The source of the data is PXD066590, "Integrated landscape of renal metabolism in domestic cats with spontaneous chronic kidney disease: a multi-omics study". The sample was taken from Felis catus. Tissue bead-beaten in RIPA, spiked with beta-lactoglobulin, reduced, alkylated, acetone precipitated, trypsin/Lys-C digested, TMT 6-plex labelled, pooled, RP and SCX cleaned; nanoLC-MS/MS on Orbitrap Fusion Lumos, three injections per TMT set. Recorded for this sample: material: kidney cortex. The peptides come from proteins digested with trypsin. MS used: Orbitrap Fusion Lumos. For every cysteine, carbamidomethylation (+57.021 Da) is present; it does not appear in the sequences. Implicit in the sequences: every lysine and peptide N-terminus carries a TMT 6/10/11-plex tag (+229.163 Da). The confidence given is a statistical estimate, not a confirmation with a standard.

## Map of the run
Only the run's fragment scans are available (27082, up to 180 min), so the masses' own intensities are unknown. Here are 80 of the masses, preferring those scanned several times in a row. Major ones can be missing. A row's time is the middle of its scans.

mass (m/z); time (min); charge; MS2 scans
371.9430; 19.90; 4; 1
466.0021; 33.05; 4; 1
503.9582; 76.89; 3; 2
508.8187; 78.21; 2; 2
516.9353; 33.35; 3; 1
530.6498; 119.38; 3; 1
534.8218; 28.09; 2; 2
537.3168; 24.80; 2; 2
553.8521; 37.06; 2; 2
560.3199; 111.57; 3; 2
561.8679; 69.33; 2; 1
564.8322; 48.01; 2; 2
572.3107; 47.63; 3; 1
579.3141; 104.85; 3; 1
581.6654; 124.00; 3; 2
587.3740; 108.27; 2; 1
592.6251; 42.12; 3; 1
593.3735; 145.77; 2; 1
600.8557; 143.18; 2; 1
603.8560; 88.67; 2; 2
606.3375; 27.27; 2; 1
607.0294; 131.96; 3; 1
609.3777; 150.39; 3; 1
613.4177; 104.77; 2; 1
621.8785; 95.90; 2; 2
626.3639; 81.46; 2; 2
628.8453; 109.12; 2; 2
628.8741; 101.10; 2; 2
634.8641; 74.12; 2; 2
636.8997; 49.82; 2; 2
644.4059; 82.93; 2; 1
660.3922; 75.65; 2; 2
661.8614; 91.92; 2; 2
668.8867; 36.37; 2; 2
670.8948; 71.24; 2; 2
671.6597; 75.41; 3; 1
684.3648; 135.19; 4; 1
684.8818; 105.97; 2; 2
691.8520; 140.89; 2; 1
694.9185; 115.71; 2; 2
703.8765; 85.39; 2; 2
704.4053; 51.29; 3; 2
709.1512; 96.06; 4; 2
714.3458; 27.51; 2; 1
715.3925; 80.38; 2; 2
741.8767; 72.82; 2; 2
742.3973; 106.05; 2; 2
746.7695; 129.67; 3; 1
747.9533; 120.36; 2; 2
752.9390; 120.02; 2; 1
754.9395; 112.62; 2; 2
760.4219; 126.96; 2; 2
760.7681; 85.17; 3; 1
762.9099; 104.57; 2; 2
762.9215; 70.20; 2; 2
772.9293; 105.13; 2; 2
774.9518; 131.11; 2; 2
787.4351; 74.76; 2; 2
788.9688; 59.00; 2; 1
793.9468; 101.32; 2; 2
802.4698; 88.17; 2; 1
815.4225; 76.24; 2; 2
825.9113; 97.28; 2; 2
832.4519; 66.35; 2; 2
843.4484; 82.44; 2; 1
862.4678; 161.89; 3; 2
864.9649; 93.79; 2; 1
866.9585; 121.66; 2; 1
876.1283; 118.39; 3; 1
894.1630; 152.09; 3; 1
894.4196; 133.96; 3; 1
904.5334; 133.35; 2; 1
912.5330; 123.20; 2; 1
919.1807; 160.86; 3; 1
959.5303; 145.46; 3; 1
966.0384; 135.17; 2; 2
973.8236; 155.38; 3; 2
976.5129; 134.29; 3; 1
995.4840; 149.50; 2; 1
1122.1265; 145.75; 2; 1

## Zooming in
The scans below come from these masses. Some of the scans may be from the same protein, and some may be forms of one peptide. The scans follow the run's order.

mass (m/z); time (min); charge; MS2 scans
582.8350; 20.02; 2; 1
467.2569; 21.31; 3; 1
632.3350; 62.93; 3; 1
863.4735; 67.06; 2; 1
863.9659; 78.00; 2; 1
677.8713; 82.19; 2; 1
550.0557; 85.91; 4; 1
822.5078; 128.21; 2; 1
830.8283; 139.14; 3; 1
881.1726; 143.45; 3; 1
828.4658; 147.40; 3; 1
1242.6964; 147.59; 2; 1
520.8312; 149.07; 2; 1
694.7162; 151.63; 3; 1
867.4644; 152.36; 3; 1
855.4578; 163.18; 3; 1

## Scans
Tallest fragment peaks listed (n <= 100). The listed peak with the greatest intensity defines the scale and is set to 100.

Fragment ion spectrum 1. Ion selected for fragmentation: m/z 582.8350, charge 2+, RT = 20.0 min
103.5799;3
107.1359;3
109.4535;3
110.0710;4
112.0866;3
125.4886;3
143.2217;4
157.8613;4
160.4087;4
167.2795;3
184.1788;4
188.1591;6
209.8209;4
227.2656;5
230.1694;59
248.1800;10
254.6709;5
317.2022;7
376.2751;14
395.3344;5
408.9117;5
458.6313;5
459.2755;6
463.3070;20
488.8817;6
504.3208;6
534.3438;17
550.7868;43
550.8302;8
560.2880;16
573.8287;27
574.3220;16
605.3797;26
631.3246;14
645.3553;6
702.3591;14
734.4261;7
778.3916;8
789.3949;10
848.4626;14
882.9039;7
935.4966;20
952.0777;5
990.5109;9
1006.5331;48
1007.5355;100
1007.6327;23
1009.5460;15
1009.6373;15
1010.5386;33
Peak assignments:
- 376.2751: y1 +K
- 463.3070: y2 +S
- 534.3438: y3 +A
- 605.3797: y4 +A
- 734.4261: y5 +E
- 848.4626: y6 +N
- 317.2022: b1 +S
- 560.2880: b3 +NE
- 631.3246: b4 +A
- 702.3591: b5 +A
- 789.3949: b6 +S
- 573.8287: precursor-H2O 2+
- 574.3220: precursor-NH3 2+
- 230.1694: whole tag
Peptide call: SNEAASK
Probability: 99%
Other contenders: nothing close
Protein: 2-hydroxyacyl-CoA lyase (HACL1, A0ABI7ZXF7)

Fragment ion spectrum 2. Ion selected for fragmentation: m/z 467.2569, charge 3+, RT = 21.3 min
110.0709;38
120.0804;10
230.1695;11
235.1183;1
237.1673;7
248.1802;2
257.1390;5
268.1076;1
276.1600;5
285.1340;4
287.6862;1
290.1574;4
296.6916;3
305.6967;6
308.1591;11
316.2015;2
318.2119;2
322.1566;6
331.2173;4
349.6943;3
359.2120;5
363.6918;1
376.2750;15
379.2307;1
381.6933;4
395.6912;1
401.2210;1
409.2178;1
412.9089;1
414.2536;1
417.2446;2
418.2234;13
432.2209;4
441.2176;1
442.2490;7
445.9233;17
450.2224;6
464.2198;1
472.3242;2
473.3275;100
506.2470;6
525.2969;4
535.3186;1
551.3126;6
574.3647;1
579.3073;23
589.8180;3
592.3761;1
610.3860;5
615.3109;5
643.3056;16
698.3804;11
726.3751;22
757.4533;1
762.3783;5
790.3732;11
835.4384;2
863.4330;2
Peak assignments:
- 376.2750: y1 +K
- 473.3275: y2 +P
- 237.1673: y2 2+
- 610.3860: y3 +H
- 305.6967: y3 2+
- 757.4533: y4 +F
- 379.2307: y4 2+
- 359.2120: b1 +E
- 506.2470: b2 +M(ox)
- 643.3056: b3 +H
- 322.1566: b3 2+
- 790.3732: b4 +F
- 395.6912: b4 2+
- 464.2198: b5 2+ +H
- 592.3761: y3-H2O
- 442.2490: b2-CH4SO
- 579.3073: b3-CH4SO
- 726.3751: b4-CH4SO
- 863.4330: b5-CH4SO
- 331.2173: a1
- 615.3109: a3
- 762.3783: a4
- 445.9233: precursor-CH4SO 3+
- 235.1183: HP internal
- 257.1390: HF-CO internal
- 285.1340: HF internal
- 110.0709: immonium H
- 120.0804: immonium F
- 230.1695: whole tag
Peptide call: EM(ox)HFHPK
Probability: 99%
Other contenders: nothing close
Protein: pyruvate carboxylase (PC, A0ABI8ASF2)

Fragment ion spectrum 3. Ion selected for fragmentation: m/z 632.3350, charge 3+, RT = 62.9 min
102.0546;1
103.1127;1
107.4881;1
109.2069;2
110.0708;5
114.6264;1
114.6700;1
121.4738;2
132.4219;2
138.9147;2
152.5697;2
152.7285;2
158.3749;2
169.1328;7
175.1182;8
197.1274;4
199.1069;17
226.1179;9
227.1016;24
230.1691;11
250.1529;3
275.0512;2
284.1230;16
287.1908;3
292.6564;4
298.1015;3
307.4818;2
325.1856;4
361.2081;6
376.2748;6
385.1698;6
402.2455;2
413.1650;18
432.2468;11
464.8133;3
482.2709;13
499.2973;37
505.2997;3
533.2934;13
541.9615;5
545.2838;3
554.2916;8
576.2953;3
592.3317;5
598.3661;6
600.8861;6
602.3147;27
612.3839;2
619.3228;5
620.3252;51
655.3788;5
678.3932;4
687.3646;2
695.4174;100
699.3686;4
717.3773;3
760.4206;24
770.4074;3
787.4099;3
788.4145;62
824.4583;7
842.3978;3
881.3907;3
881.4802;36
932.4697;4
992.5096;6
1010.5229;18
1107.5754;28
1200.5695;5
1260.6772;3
Peak assignments:
- 175.1182: y1 +R
- 402.2455: y3 +QV
- 499.2973: y4 +P
- 250.1529: y4 2+
- 598.3661: y5 +V
- 695.4174: y6 +P
- 824.4583: y7 +E
- 881.4802: y8 +G
- 1010.5229: y9 +E
- 1107.5754: y10 +P
- 554.2916: y10 2+
- 361.2081: b1 +M
- 432.2468: b2 +A
- 533.2934: b3 +T
- 620.3252: b4 +S
- 717.3773: b5 +P
- 788.4145: b6 +A
- 1200.5695: b10
- 482.2709: y4-NH3
- 678.3932: y6-NH3
- 992.5096: y9-H2O
- 545.2838: y10-H2O 2+
- 602.3147: b4-H2O
- 699.3686: b5-H2O
- 770.4074: b6-H2O
- 505.2997: a3
- 592.3317: a4
- 760.4206: a6
- 169.1328: PV-CO internal
- 197.1274: PV internal
- 199.1069: PE-CO internal
- 226.1179: PQ internal
- 227.1016: PE internal
- 284.1230: PEG internal
- 325.1856: VPQ internal
- 413.1650: PEGE internal
- 102.0546: immonium E
- 230.1691: whole tag
Peptide call: MATSPAPEGEPVPQVR
Probability: 99%
Other contenders: nothing close
Protein: Apoptosis inducing factor mitochondria associated 1 (AIFM1, A0ABI7W2A8)

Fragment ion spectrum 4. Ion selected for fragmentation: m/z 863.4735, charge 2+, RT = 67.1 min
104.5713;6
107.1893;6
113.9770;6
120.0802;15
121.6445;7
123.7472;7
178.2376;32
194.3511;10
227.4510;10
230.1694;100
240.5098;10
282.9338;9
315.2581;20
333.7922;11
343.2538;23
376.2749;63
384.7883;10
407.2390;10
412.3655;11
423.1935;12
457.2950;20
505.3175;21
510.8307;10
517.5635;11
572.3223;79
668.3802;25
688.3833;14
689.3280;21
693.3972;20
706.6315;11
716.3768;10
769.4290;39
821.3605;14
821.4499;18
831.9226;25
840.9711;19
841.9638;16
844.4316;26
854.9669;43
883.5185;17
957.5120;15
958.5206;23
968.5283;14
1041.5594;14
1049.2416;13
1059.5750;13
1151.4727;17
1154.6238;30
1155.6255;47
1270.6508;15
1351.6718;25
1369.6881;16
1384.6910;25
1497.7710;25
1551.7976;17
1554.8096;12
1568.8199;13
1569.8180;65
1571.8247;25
Peak assignments:
- 376.2749: y1 +K
- 505.3175: y2 +E
- 668.3802: y3 +Y
- 769.4290: y4 +T
- 1154.6238: y8
- 343.2538: b1 +L
- 457.2950: b2 +N
- 572.3223: b3 +D
- 716.3768: b5 +GS
- 844.4316: b6 +Q
- 957.5120: b7 +I
- 315.2581: a1
- 688.3833: a5
- 854.9669: precursor-NH3 2+
- 230.1694: whole tag
Peptide call: LNDGSQITYEK
Probability: 99%
Other contenders: nothing close
Protein: Apoptosis inducing factor mitochondria associated 1 (AIFM1, A0ABI7W2A8)

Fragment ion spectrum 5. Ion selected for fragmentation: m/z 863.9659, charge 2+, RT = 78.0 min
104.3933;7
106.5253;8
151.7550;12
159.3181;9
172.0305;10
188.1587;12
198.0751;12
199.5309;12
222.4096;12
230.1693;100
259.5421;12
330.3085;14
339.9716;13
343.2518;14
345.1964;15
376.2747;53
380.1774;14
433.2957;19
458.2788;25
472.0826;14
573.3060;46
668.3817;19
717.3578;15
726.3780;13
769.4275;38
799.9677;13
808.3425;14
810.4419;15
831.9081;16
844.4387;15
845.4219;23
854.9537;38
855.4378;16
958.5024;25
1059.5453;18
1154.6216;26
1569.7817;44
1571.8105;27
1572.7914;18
Against scan 4, this peptide measures about 0.98 Da heavier. Shared peaks include scan 4's b1, y1, y3, y4 and y8. Shifted by that mass: scan 4's b2 to 458.2788, b3 to 573.3060, b5 to 717.3578, b6 to 845.4219, b7 to 958.5024.
Peak assignments:
- 376.2747: y1 +K
- 668.3817: y3 +YE
- 769.4275: y4 +T
- 1154.6216: y8
- 343.2518: b1 +L
- 458.2788: b2 +N(deam)
- 573.3060: b3 +D
- 717.3578: b5 +GS
- 845.4219: b6 +Q
- 958.5024: b7 +I
- 1059.5453: b8 +T
- 854.9537: precursor-H2O 2+
- 230.1693: whole tag
Peptide call: LN(deam)DGSQITYEK
Probability: 99%
Other contenders: nothing close
Protein: Apoptosis inducing factor mitochondria associated 1 (AIFM1, A0ABI7W2A8)

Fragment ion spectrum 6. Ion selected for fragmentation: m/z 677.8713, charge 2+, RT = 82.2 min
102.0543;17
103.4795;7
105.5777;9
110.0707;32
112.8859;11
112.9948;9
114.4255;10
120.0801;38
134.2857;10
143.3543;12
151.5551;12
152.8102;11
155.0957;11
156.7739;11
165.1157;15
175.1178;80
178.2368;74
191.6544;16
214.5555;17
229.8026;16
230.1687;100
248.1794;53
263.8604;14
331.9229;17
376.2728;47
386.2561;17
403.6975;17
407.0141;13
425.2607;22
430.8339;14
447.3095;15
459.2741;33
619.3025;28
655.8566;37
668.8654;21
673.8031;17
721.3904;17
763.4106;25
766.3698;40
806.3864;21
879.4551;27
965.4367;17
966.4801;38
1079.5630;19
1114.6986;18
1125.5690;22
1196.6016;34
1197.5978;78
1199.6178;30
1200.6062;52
Peak assignments:
- 175.1178: y1 +R
- 619.3025: b3 +TCQ
- 766.3698: b4 +F
- 879.4551: b5 +L
- 966.4801: b6 +S
- 1079.5630: b7 +I
- 668.8654: precursor-H2O 2+
- 120.0801: immonium F
- 230.1687: whole tag
Peptide call: TCQFLSITR
Probability: 98%
Other contenders: nothing close
Protein: DUF155 domain-containing protein (RMND1, A0ABI7Y338)

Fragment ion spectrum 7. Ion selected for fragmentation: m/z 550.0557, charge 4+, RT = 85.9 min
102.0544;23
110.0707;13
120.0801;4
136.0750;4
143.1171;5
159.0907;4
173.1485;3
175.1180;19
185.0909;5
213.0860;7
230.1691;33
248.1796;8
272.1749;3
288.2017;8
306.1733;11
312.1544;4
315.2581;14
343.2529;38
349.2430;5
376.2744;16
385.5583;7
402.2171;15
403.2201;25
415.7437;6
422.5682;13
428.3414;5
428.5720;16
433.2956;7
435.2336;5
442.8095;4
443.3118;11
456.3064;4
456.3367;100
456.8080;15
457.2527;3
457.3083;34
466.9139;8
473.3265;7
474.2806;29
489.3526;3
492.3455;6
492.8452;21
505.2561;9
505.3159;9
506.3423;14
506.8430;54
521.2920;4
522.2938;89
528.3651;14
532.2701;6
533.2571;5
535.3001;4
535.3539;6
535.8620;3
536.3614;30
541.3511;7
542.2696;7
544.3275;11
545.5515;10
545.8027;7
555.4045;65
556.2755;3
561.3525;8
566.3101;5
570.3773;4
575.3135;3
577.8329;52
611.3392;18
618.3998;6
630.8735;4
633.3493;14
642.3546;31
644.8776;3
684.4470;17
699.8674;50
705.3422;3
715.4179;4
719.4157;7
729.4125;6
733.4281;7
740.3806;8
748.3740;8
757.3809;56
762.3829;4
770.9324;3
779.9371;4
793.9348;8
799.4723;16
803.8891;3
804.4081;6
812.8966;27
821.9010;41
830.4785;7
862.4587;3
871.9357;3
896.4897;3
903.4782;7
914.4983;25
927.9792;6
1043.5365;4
Peak assignments:
- 175.1180: y1 +R
- 288.2017: y2 +I
- 474.2806: y3 +W
- 611.3392: y4 +H
- 306.1733: y4 2+
- 740.3806: y5 +E
- 577.8329: y7 2+ +GK
- 385.5583: y7 3+
- 642.3546: y8 2+ +E
- 428.5720: y8 3+
- 699.8674: y9 2+ +D
- 466.9139: y9 3+
- 757.3809: y10 2+ +D
- 505.2561: y10 3+
- 821.9010: y11 2+ +E
- 927.9792: y13 2+ +LV
- 343.2529: b1 +I
- 456.3367: b2 +L
- 555.4045: b3 +V
- 684.4470: b4 +E
- 799.4723: b5 +D
- 914.4983: b6 +D
- 1043.5365: b7 +E
- 729.4125: b9 2+ +GK
- 793.9348: b10 2+ +E
- 862.4587: b11 2+ +H
- 575.3135: b11 3+
- 457.2527: y3-NH3
- 633.3493: y8-H2O 2+
- 748.3740: y10-H2O 2+
- 812.8966: y11-H2O 2+
- 896.4897: b6-H2O
- 315.2581: a1
- 428.3414: a2
- 545.5515: precursor-H2O 4+
- 545.8027: precursor-NH3 4+
- 544.3275: EGK internal
- 102.0544: immonium E
- 110.0707: immonium H
- 159.0907: immonium W
- 230.1691: whole tag
Peptide call: ILVEDDEGKEHWIR
Probability: 99%
Other contenders: nothing close
Protein: Myosin VIIB (MYO7B, A0ABI7YG53)

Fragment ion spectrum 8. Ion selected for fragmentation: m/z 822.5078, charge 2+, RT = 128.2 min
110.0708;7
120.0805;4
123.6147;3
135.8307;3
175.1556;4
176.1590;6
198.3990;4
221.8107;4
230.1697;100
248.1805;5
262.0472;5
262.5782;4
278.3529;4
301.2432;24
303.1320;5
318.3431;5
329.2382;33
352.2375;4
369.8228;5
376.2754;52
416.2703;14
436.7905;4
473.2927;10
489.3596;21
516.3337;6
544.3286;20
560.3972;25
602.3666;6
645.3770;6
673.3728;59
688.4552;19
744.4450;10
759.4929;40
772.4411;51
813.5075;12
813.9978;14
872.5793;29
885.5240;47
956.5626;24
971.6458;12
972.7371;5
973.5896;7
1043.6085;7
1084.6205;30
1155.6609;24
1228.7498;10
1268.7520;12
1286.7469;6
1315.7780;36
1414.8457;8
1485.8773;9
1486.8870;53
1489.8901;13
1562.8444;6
Peak assignments:
- 376.2754: y1 +K
- 489.3596: y2 +L
- 560.3972: y3 +A
- 688.4552: y4 +Q
- 759.4929: y5 +A
- 872.5793: y6 +I
- 436.7905: y6 2+
- 971.6458: y7 +V
- 1228.7498: y10 +GAE
- 1315.7780: y11 +S
- 329.2382: b1 +V
- 416.2703: b2 +S
- 473.2927: b3 +G
- 544.3286: b4 +A
- 673.3728: b5 +E
- 772.4411: b6 +V
- 885.5240: b7 +I
- 956.5626: b8 +A
- 1084.6205: b9 +Q
- 1155.6609: b10 +A
- 1268.7520: b11 +L
- 301.2432: a1
- 516.3337: a4
- 645.3770: a5
- 744.4450: a6
- 813.5075: precursor-H2O 2+
- 813.9978: precursor-NH3 2+
- 230.1697: whole tag
Peptide call: VSGAEVIAQALK
Probability: 99%
Other contenders: nothing close
Protein: 2-hydroxyacyl-CoA lyase (HACL1, A0ABI7ZXF7)

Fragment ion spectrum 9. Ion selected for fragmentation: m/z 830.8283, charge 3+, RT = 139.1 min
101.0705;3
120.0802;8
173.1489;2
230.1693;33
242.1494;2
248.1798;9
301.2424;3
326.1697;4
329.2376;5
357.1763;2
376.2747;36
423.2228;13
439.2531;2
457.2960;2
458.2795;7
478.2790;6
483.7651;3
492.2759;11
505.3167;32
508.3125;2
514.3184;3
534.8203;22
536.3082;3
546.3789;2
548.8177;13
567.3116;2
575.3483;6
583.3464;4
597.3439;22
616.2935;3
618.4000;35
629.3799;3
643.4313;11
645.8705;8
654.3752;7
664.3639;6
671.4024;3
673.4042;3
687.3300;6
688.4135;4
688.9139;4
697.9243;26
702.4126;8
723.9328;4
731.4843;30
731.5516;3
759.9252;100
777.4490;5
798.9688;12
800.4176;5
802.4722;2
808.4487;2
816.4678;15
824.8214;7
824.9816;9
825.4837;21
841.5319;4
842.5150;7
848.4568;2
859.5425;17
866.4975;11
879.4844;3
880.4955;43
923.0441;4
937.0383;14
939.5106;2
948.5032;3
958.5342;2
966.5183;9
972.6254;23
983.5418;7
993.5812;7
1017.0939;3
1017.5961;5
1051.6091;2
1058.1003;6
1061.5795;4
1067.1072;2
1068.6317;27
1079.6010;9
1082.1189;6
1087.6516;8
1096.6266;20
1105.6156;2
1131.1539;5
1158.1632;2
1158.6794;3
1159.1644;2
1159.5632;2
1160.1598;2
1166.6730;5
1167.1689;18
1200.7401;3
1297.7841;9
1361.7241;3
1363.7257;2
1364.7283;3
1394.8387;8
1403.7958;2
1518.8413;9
Peak assignments:
- 376.2747: y1 +K
- 505.3167: y2 +E
- 618.4000: y3 +L
- 731.4843: y4 +L
- 859.5425: y5 +Q
- 972.6254: y6 +L
- 1087.6516: y7 +D
- 1200.7401: y8 +L
- 1297.7841: y9 +P
- 1394.8387: y10 +P
- 697.9243: y10 2+
- 1017.0939: y17 2+
- 329.2376: b1 +V
- 458.2795: b2 +E
- 671.4024: b4 +GR
- 983.5418: b8
- 492.2759: b8 2+
- 1096.6266: b9 +L
- 548.8177: b9 2+
- 597.3439: b10 2+ +P
- 645.8705: b11 2+ +P
- 702.4126: b12 2+ +L
- 1518.8413: b13 +D
- 759.9252: b13 2+
- 816.4678: b14 2+ +L
- 880.4955: b15 2+ +Q
- 937.0383: b16 2+ +L
- 993.5812: b17 2+ +L
- 1058.1003: b18 2+ +E
- 841.5319: y5-H2O
- 842.5150: y5-NH3
- 688.9139: y10-H2O 2+
- 824.9816: y13-NH3 2+
- 654.3752: b4-NH3
- 808.4487: b6-NH3
- 879.4844: b7-NH3
- 966.5183: b8-NH3
- 483.7651: b8-NH3 2+
- 1079.6010: b9-NH3
- 301.2424: a1
- 1068.6317: a9
- 824.8214: precursor-H2O 3+
- 242.1494: LQ internal
- 326.1697: PLD internal
- 357.1763: DLQ internal
- 423.2228: PPLD internal
- 439.2531: PLDL internal
- 536.3082: PPLDL internal
- 567.3116: PLDLQ internal
- 664.3639: PPLDLQ internal
- 101.0705: immonium Q
- 230.1693: whole tag
- 1017.5961: y17 2+ 13C
Peptide call: VEGRPGASLPPLDLQLLEK
Probability: 99%
Other contenders: nothing close
Protein: pyruvate carboxylase (PC, A0ABI8ASF2)
Probable second peptide in the scan: NIGWGTDQGIGGFGEEPGIK/3 at m/z 830.77, with b2 457.2960, b3 514.3184, y3 546.3789, y4 643.4313, y7 958.5342

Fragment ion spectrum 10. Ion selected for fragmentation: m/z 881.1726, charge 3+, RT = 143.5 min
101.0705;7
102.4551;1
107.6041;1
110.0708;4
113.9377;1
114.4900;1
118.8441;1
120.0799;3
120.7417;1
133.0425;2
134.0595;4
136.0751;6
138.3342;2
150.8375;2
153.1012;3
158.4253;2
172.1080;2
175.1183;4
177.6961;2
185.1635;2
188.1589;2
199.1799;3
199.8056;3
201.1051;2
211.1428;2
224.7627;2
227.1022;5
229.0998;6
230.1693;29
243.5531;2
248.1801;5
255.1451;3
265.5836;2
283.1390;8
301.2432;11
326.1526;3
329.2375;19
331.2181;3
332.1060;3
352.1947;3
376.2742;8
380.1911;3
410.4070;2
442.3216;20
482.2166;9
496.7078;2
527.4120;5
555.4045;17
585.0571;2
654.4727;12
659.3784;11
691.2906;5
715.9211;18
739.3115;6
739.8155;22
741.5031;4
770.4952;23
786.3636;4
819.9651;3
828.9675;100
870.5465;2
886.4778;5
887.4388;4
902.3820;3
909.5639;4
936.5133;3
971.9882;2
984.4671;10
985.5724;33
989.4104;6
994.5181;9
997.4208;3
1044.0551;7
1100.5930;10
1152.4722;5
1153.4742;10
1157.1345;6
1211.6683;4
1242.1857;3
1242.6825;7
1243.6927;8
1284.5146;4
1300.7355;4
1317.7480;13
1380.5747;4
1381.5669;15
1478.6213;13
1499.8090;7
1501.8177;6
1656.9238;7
Peak assignments:
- 376.2742: y1 +K
- 770.4952: y5
- 1317.7480: y9
- 659.3784: y9 2+
- 715.9211: y10 2+ +L
- 1656.9238: y12 +PE
- 828.9675: y12 2+
- 886.4778: y13 2+ +D
- 994.5181: y15 2+ +SE
- 1044.0551: y16 2+ +V
- 1100.5930: y17 2+ +I
- 1157.1345: y18 2+ +L
- 329.2375: b1 +V
- 442.3216: b2 +L
- 555.4045: b3 +I
- 654.4727: b4 +V
- 741.5031: b5 +S
- 870.5465: b6 +E
- 985.5724: b7 +D
- 1211.6683: b9 +PE
- 936.5133: b14 2+
- 909.5639: y6-NH3
- 819.9651: y12-H2O 2+
- 301.2432: a1
- 527.4120: a3
- 211.1428: LP internal
- 227.1022: PE internal
- 332.1060: SED internal
- 136.0751: immonium Y
- 230.1693: whole tag
Peptide call: VLIVSEDPELPYMRPPLSK
Probability: 99%
Other contenders: nothing close
Protein: Apoptosis inducing factor mitochondria associated 1 (AIFM1, A0ABI7W2A8)

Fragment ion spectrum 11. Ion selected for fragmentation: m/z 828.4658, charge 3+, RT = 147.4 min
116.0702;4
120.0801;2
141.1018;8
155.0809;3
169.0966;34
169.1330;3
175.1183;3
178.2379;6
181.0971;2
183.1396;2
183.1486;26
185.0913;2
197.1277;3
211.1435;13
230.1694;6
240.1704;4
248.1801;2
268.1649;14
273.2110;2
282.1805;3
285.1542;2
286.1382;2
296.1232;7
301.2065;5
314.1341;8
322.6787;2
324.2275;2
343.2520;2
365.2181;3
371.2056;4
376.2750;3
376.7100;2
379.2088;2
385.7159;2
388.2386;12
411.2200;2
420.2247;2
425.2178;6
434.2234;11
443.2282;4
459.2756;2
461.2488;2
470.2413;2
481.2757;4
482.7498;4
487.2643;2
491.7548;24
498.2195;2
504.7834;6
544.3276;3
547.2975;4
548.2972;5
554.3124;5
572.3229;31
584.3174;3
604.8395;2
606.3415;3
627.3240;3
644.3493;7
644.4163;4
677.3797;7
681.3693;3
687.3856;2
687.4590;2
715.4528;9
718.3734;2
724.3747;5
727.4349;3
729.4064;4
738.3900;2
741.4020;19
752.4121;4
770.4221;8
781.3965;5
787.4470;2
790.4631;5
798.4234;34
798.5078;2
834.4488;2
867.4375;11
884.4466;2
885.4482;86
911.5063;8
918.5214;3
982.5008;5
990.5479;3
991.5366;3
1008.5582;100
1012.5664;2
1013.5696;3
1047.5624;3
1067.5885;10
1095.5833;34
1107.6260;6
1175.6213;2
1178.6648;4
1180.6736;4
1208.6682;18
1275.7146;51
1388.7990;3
Peak assignments:
- 175.1183: y1 +R
- 379.2088: y3 +GF
- 547.2975: y5 +PA
- 644.3493: y6 +P
- 322.6787: y6 2+
- 741.4020: y7 +P
- 371.2056: y7 2+
- 798.4234: y8 +G
- 911.5063: y9 +I
- 1008.5582: y10 +P
- 504.7834: y10 2+
- 1107.6260: y11 +V
- 554.3124: y11 2+
- 1178.6648: y12 +A
- 1275.7146: y13 +P
- 1388.7990: y14 +I
- 301.2065: b1 +A
- 388.2386: b2 +S
- 572.3229: b4 +PS
- 770.4221: b6 +PT
- 885.4482: b7 +D
- 982.5008: b8 +P
- 1095.5833: b9 +I
- 1208.6682: b10 +I
- 627.3240: y6-NH3
- 724.3747: y7-NH3
- 781.3965: y8-NH3
- 991.5366: y10-NH3
- 752.4121: b6-H2O
- 867.4375: b7-H2O
- 273.2110: a1
- 544.3276: a4
- 1067.5885: a9
- 1180.6736: a10
- 141.1018: PA-CO internal
- 155.0809: GP internal
- 169.0966: PA internal
- 169.1330: VP-CO internal
- 183.1486: PI-CO internal
- 185.0913: SP internal
- 197.1277: VP internal
- 211.1435: PI internal
- 268.1649: PAV internal
- 282.1805: IPA internal
- 286.1382: SPT internal
- 296.1232: PTD-H2O internal
- 314.1341: PTD internal
- 324.2275: PII internal
- 365.2181: PAVP internal
- 420.2247: PPPAG internal
- 470.2413: PPAGF internal
- 498.2195: PSPTD internal
- 120.0801: immonium F
- 230.1694: whole tag
Peptide call: ASPSPTDPIIPAVPIGPPPAGFR
Probability: 99%
Other contenders: nothing close
Protein: pyruvate carboxylase (PC, A0ABI8ASF2)

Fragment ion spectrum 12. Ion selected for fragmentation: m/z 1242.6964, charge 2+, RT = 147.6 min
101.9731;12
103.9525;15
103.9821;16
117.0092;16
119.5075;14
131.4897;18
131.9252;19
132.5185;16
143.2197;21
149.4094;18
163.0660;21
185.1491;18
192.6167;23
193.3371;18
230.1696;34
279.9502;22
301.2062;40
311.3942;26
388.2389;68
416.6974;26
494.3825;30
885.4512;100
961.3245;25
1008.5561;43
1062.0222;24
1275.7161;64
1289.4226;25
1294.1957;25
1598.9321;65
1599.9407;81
Peak assignments:
- 1008.5561: y10
- 1275.7161: y13 +PAV
- 1598.9321: y16 +PII
- 301.2062: b1 +A
- 388.2389: b2 +S
- 885.4512: b7
- 230.1696: whole tag
- 1599.9407: y16 13C
Peptide call: ASPSPTDPIIPAVPIGPPPAGFR picked at isotope +1
Probability: 60%
Other contenders: nothing close
Protein: pyruvate carboxylase (PC, A0ABI8ASF2), if the peptide is right

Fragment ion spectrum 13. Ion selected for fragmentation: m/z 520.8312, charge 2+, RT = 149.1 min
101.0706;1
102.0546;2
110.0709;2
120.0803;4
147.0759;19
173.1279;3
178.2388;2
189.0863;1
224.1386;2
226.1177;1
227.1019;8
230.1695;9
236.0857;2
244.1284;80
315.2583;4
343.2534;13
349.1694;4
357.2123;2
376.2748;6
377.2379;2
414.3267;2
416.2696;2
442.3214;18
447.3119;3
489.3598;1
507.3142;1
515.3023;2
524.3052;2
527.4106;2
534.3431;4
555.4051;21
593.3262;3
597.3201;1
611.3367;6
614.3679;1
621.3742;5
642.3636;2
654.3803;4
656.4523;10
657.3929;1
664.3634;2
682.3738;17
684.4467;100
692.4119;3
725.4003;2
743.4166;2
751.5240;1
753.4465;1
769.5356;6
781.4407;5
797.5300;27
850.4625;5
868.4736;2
Peak assignments:
- 147.0759: y1 +Q
- 244.1284: y2 +P
- 357.2123: y3 +L
- 343.2534: b1 +I
- 442.3214: b2 +V
- 555.4051: b3 +L
- 684.4467: b4 +E
- 797.5300: b5 +L
- 226.1177: y2-H2O
- 227.1019: y2-NH3
- 315.2583: a1
- 414.3267: a2
- 527.4106: a3
- 656.4523: a4
- 769.5356: a5
- 101.0706: immonium Q
- 102.0546: immonium E
- 230.1695: whole tag
Peptide call: IVLELPQ
Probability: 90%
Other contenders: LVLELPQ [10%]
Protein: Enoyl reductase (ER) domain-containing protein (TP53I3, A0ABI7X012)

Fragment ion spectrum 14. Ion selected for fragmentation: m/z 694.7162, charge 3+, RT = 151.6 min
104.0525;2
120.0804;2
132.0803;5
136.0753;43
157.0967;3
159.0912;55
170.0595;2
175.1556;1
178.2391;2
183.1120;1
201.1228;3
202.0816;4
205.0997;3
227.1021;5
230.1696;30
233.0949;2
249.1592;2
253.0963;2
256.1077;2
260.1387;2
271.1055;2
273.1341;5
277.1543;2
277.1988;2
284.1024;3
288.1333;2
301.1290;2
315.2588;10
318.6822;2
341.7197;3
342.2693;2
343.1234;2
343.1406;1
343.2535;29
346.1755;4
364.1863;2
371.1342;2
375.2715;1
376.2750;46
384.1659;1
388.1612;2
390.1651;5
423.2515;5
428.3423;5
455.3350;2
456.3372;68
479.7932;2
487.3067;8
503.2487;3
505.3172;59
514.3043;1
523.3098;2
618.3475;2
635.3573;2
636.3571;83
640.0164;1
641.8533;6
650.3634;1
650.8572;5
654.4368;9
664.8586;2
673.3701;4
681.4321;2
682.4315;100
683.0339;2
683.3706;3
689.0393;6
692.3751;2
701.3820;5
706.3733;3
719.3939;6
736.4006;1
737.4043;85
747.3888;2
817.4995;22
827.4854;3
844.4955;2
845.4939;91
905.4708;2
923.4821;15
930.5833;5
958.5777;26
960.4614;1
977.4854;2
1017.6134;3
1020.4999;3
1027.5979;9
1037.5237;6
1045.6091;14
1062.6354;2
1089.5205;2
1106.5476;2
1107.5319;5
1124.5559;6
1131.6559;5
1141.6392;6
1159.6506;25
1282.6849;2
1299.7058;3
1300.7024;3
Peak assignments:
- 376.2750: y1 +K
- 505.3172: y2 +E
- 636.3571: y3 +M
- 318.6822: y3 2+
- 737.4043: y4 +T
- 923.4821: y5 +W
- 1037.5237: y6 +N
- 1124.5559: y7 +S
- 343.2535: b1 +I
- 456.3372: b2 +L
- 682.4315: b4 +PE
- 845.4939: b5 +Y
- 958.5777: b6 +L
- 1045.6091: b7 +S
- 1159.6506: b8 +N
- 487.3067: y2-H2O
- 618.3475: y3-H2O
- 719.3939: y4-H2O
- 905.4708: y5-H2O
- 1020.4999: y6-NH3
- 1106.5476: y7-H2O
- 1107.5319: y7-NH3
- 827.4854: b5-H2O
- 1027.5979: b7-H2O
- 1141.6392: b8-H2O
- 315.2588: a1
- 428.3423: a2
- 654.4368: a4
- 817.4995: a5
- 930.5833: a6
- 1017.6134: a7
- 1131.6559: a8
- 689.0393: precursor-NH3 3+
- 183.1120: LS-H2O internal
- 201.1228: LS internal
- 202.0816: SN internal
- 205.0997: TM-CO internal
- 227.1021: PE internal
- 233.0949: TM internal
- 249.1592: YL-CO internal
- 260.1387: WT-CO internal
- 273.1341: NW-CO internal
- 277.1543: YL internal
- 288.1333: WT internal
- 301.1290: NW internal
- 346.1755: YLS-H2O internal
- 364.1863: YLS internal
- 388.1612: SNW internal
- 390.1651: PEY internal
- 503.2487: LPEY internal
- 104.0525: immonium M
- 136.0753: immonium Y
- 159.0912: immonium W
- 230.1696: whole tag
Peptide call: ILPEYLSNWTMEK
Probability: 99%
Other contenders: nothing close
Protein: Apoptosis inducing factor mitochondria associated 1 (AIFM1, A0ABI7W2A8)

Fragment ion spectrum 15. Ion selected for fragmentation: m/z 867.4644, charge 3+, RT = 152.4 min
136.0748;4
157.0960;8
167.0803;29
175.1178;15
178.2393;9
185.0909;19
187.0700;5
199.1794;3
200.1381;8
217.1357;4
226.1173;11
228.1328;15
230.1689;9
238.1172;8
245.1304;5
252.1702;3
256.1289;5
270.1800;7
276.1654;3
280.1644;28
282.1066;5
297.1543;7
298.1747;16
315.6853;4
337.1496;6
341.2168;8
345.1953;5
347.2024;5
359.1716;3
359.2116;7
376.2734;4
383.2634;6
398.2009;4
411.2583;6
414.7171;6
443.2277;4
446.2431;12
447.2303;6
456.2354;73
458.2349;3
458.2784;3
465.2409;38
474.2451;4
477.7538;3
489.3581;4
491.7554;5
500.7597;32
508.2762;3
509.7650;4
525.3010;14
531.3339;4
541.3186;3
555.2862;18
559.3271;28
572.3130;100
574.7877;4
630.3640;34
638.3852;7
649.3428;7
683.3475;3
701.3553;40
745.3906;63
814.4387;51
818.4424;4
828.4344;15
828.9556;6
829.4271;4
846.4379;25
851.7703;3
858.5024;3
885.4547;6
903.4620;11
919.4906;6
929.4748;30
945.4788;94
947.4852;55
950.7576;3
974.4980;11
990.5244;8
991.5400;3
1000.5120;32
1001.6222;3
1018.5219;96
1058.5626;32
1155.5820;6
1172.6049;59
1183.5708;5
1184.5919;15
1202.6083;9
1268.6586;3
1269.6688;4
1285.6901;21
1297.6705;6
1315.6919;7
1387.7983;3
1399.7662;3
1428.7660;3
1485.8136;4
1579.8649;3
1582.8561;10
Peak assignments:
- 175.1178: y1 +R
- 276.1654: y2 +T
- 347.2024: y3 +A
- 572.3130: y5 +PQ
- 701.3553: y6 +E
- 814.4387: y7 +I
- 945.4788: y8 +M
- 1058.5626: y9 +I
- 1172.6049: y10 +N
- 1285.6901: y11 +I
- 1485.8136: y13 +SL
- 1582.8561: y14 +P
- 359.2116: b1 +E
- 446.2431: b2 +S
- 559.3271: b3 +L
- 630.3640: b4 +A
- 745.3906: b5 +D
- 846.4379: b6 +T
- 947.4852: b7 +T
- 1018.5219: b8 +A
- 1202.6083: b10 +PS
- 1315.6919: b11 +L
- 1428.7660: b12 +I
- 458.2349: y4-NH3
- 555.2862: y5-NH3
- 683.3475: y6-H2O
- 1155.5820: y10-NH3
- 1268.6586: y11-NH3
- 818.4424: y15-H2O 2+
- 919.4906: y17-H2O 2+
- 541.3186: b3-H2O
- 828.4344: b6-H2O
- 929.4748: b7-H2O
- 1000.5120: b8-H2O
- 1184.5919: b10-H2O
- 1297.6705: b11-H2O
- 531.3339: a3
- 990.5244: a8
- 157.0960: PS-CO internal
- 167.0803: PS-H2O internal
- 185.0909: PS internal
- 187.0700: AD internal
- 200.1381: IN-CO internal
- 217.1357: IM-CO internal
- 226.1173: PQ internal
- 228.1328: IN internal
- 238.1172: APS-H2O internal
- 245.1304: IM internal
- 256.1289: APS internal
- 280.1644: PSL-H2O internal
- 297.1543: PQA internal
- 298.1747: PSL internal
- 341.2168: LIN internal
- 359.1716: NIM internal
- 398.2009: PQAT internal
- 411.2583: PSLI internal
- 525.3010: PSLIN internal
- 638.3852: PSLINI internal
- 230.1689: whole tag
- 1269.6688: y11-NH3 13C
Peptide call: ESLADTTAPSLINIMIEPQATR
Probability: 99%
Other contenders: nothing close
Protein: 2-hydroxyacyl-CoA lyase (HACL1, A0ABI7ZXF7)

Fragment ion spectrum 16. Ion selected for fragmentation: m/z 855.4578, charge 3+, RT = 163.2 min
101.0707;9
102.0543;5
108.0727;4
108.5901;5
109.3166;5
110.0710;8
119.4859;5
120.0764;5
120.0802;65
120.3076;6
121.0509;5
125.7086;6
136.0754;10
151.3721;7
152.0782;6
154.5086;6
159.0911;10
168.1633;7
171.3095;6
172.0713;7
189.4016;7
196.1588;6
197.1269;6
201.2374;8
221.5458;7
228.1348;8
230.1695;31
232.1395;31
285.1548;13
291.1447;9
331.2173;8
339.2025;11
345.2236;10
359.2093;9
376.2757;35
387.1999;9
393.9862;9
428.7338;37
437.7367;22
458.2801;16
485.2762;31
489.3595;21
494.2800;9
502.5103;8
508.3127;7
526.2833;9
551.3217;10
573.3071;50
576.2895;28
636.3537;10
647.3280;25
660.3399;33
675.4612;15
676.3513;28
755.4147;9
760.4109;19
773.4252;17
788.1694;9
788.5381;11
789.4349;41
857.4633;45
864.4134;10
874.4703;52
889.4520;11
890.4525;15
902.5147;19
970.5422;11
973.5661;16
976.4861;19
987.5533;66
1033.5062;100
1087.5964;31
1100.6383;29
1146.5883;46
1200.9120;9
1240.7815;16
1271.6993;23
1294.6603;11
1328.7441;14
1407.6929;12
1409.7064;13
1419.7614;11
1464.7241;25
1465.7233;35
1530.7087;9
Peak assignments:
- 232.1395: y2 +GR
- 345.2236: y3 +L
- 576.2895: y5 +CA
- 647.3280: y6 +A
- 760.4109: y7 +L
- 889.4520: y8 +E
- 976.4861: y9 +S
- 1033.5062: y10 +G
- 1146.5883: y11 +L
- 1407.6929: y14 +GGF
- 1464.7241: y15 +G
- 359.2093: b1 +E
- 458.2801: b2 +V
- 573.3071: b3 +N(deam)
- 660.3399: b4 +S
- 773.4252: b5 +I
- 874.4703: b6 +T
- 987.5533: b7 +I
- 1100.6383: b8 +I
- 1271.6993: b11 +GGG
- 755.4147: b5-H2O
- 331.2173: a1
- 172.0713: GGG internal
- 228.1348: IGG internal
- 285.1548: IGGG internal
- 102.0543: immonium E
- 120.0802: immonium F
- 230.1695: whole tag
- 1465.7233: y15 13C
Peptide call: EVN(deam)SITIIGGGFLGSELACALGR
Probability: 99%
Other contenders: nothing close
Protein: Apoptosis inducing factor mitochondria associated 1 (AIFM1, A0ABI7W2A8)

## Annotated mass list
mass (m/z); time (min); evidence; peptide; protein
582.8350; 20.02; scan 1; SNEAASK; HACL1
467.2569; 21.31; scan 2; EM(ox)HFHPK; pyruvate carboxylase (A0ABI8ASF2)
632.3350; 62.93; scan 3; MATSPAPEGEPVPQVR; AIFM1
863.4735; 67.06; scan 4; LNDGSQITYEK; AIFM1
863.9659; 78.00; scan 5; LN(deam)DGSQITYEK; AIFM1
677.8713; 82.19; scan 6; TCQFLSITR; RMND1
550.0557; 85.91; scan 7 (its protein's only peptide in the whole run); ILVEDDEGKEHWIR; MYO7B (rests on one peptide)
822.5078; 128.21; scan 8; VSGAEVIAQALK; HACL1
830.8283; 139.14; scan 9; VEGRPGASLPPLDLQLLEK; pyruvate carboxylase (A0ABI8ASF2)
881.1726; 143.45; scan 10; VLIVSEDPELPYMRPPLSK; AIFM1
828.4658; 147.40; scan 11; ASPSPTDPIIPAVPIGPPPAGFR; pyruvate carboxylase (A0ABI8ASF2)
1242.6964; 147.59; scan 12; ASPSPTDPIIPAVPIGPPPAGFR picked at isotope +1 (uncertain); pyruvate carboxylase (A0ABI8ASF2), if the peptide is right
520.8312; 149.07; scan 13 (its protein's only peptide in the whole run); IVLELPQ; TP53I3 (rests on one peptide)
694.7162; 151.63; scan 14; ILPEYLSNWTMEK; AIFM1
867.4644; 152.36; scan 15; ESLADTTAPSLINIMIEPQATR; HACL1
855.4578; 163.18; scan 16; EVN(deam)SITIIGGGFLGSELACALGR; AIFM1

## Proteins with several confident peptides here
- Scans 1, 8 and 15: 3 peptides of 2-hydroxyacyl-CoA lyase (HACL1, A0ABI7ZXF7). These scans cover residues 17-28, 362-368 and 547-568 of its 626 residues.
- Scans 2, 9 and 11: 3 peptides of pyruvate carboxylase (PC, A0ABI8ASF2). These scans cover residues 585-607, 1039-1057 and 1162-1168 of its 1243 residues. Scan 12 may belong here too.
- Scans 3, 4, 5, 10, 14 and 16: 5 peptides of Apoptosis inducing factor mitochondria associated 1 (AIFM1, A0ABI7W2A8). These scans cover residues 129-144, 176-194, 262-272, 316-338 and 360-372 of its 630 residues.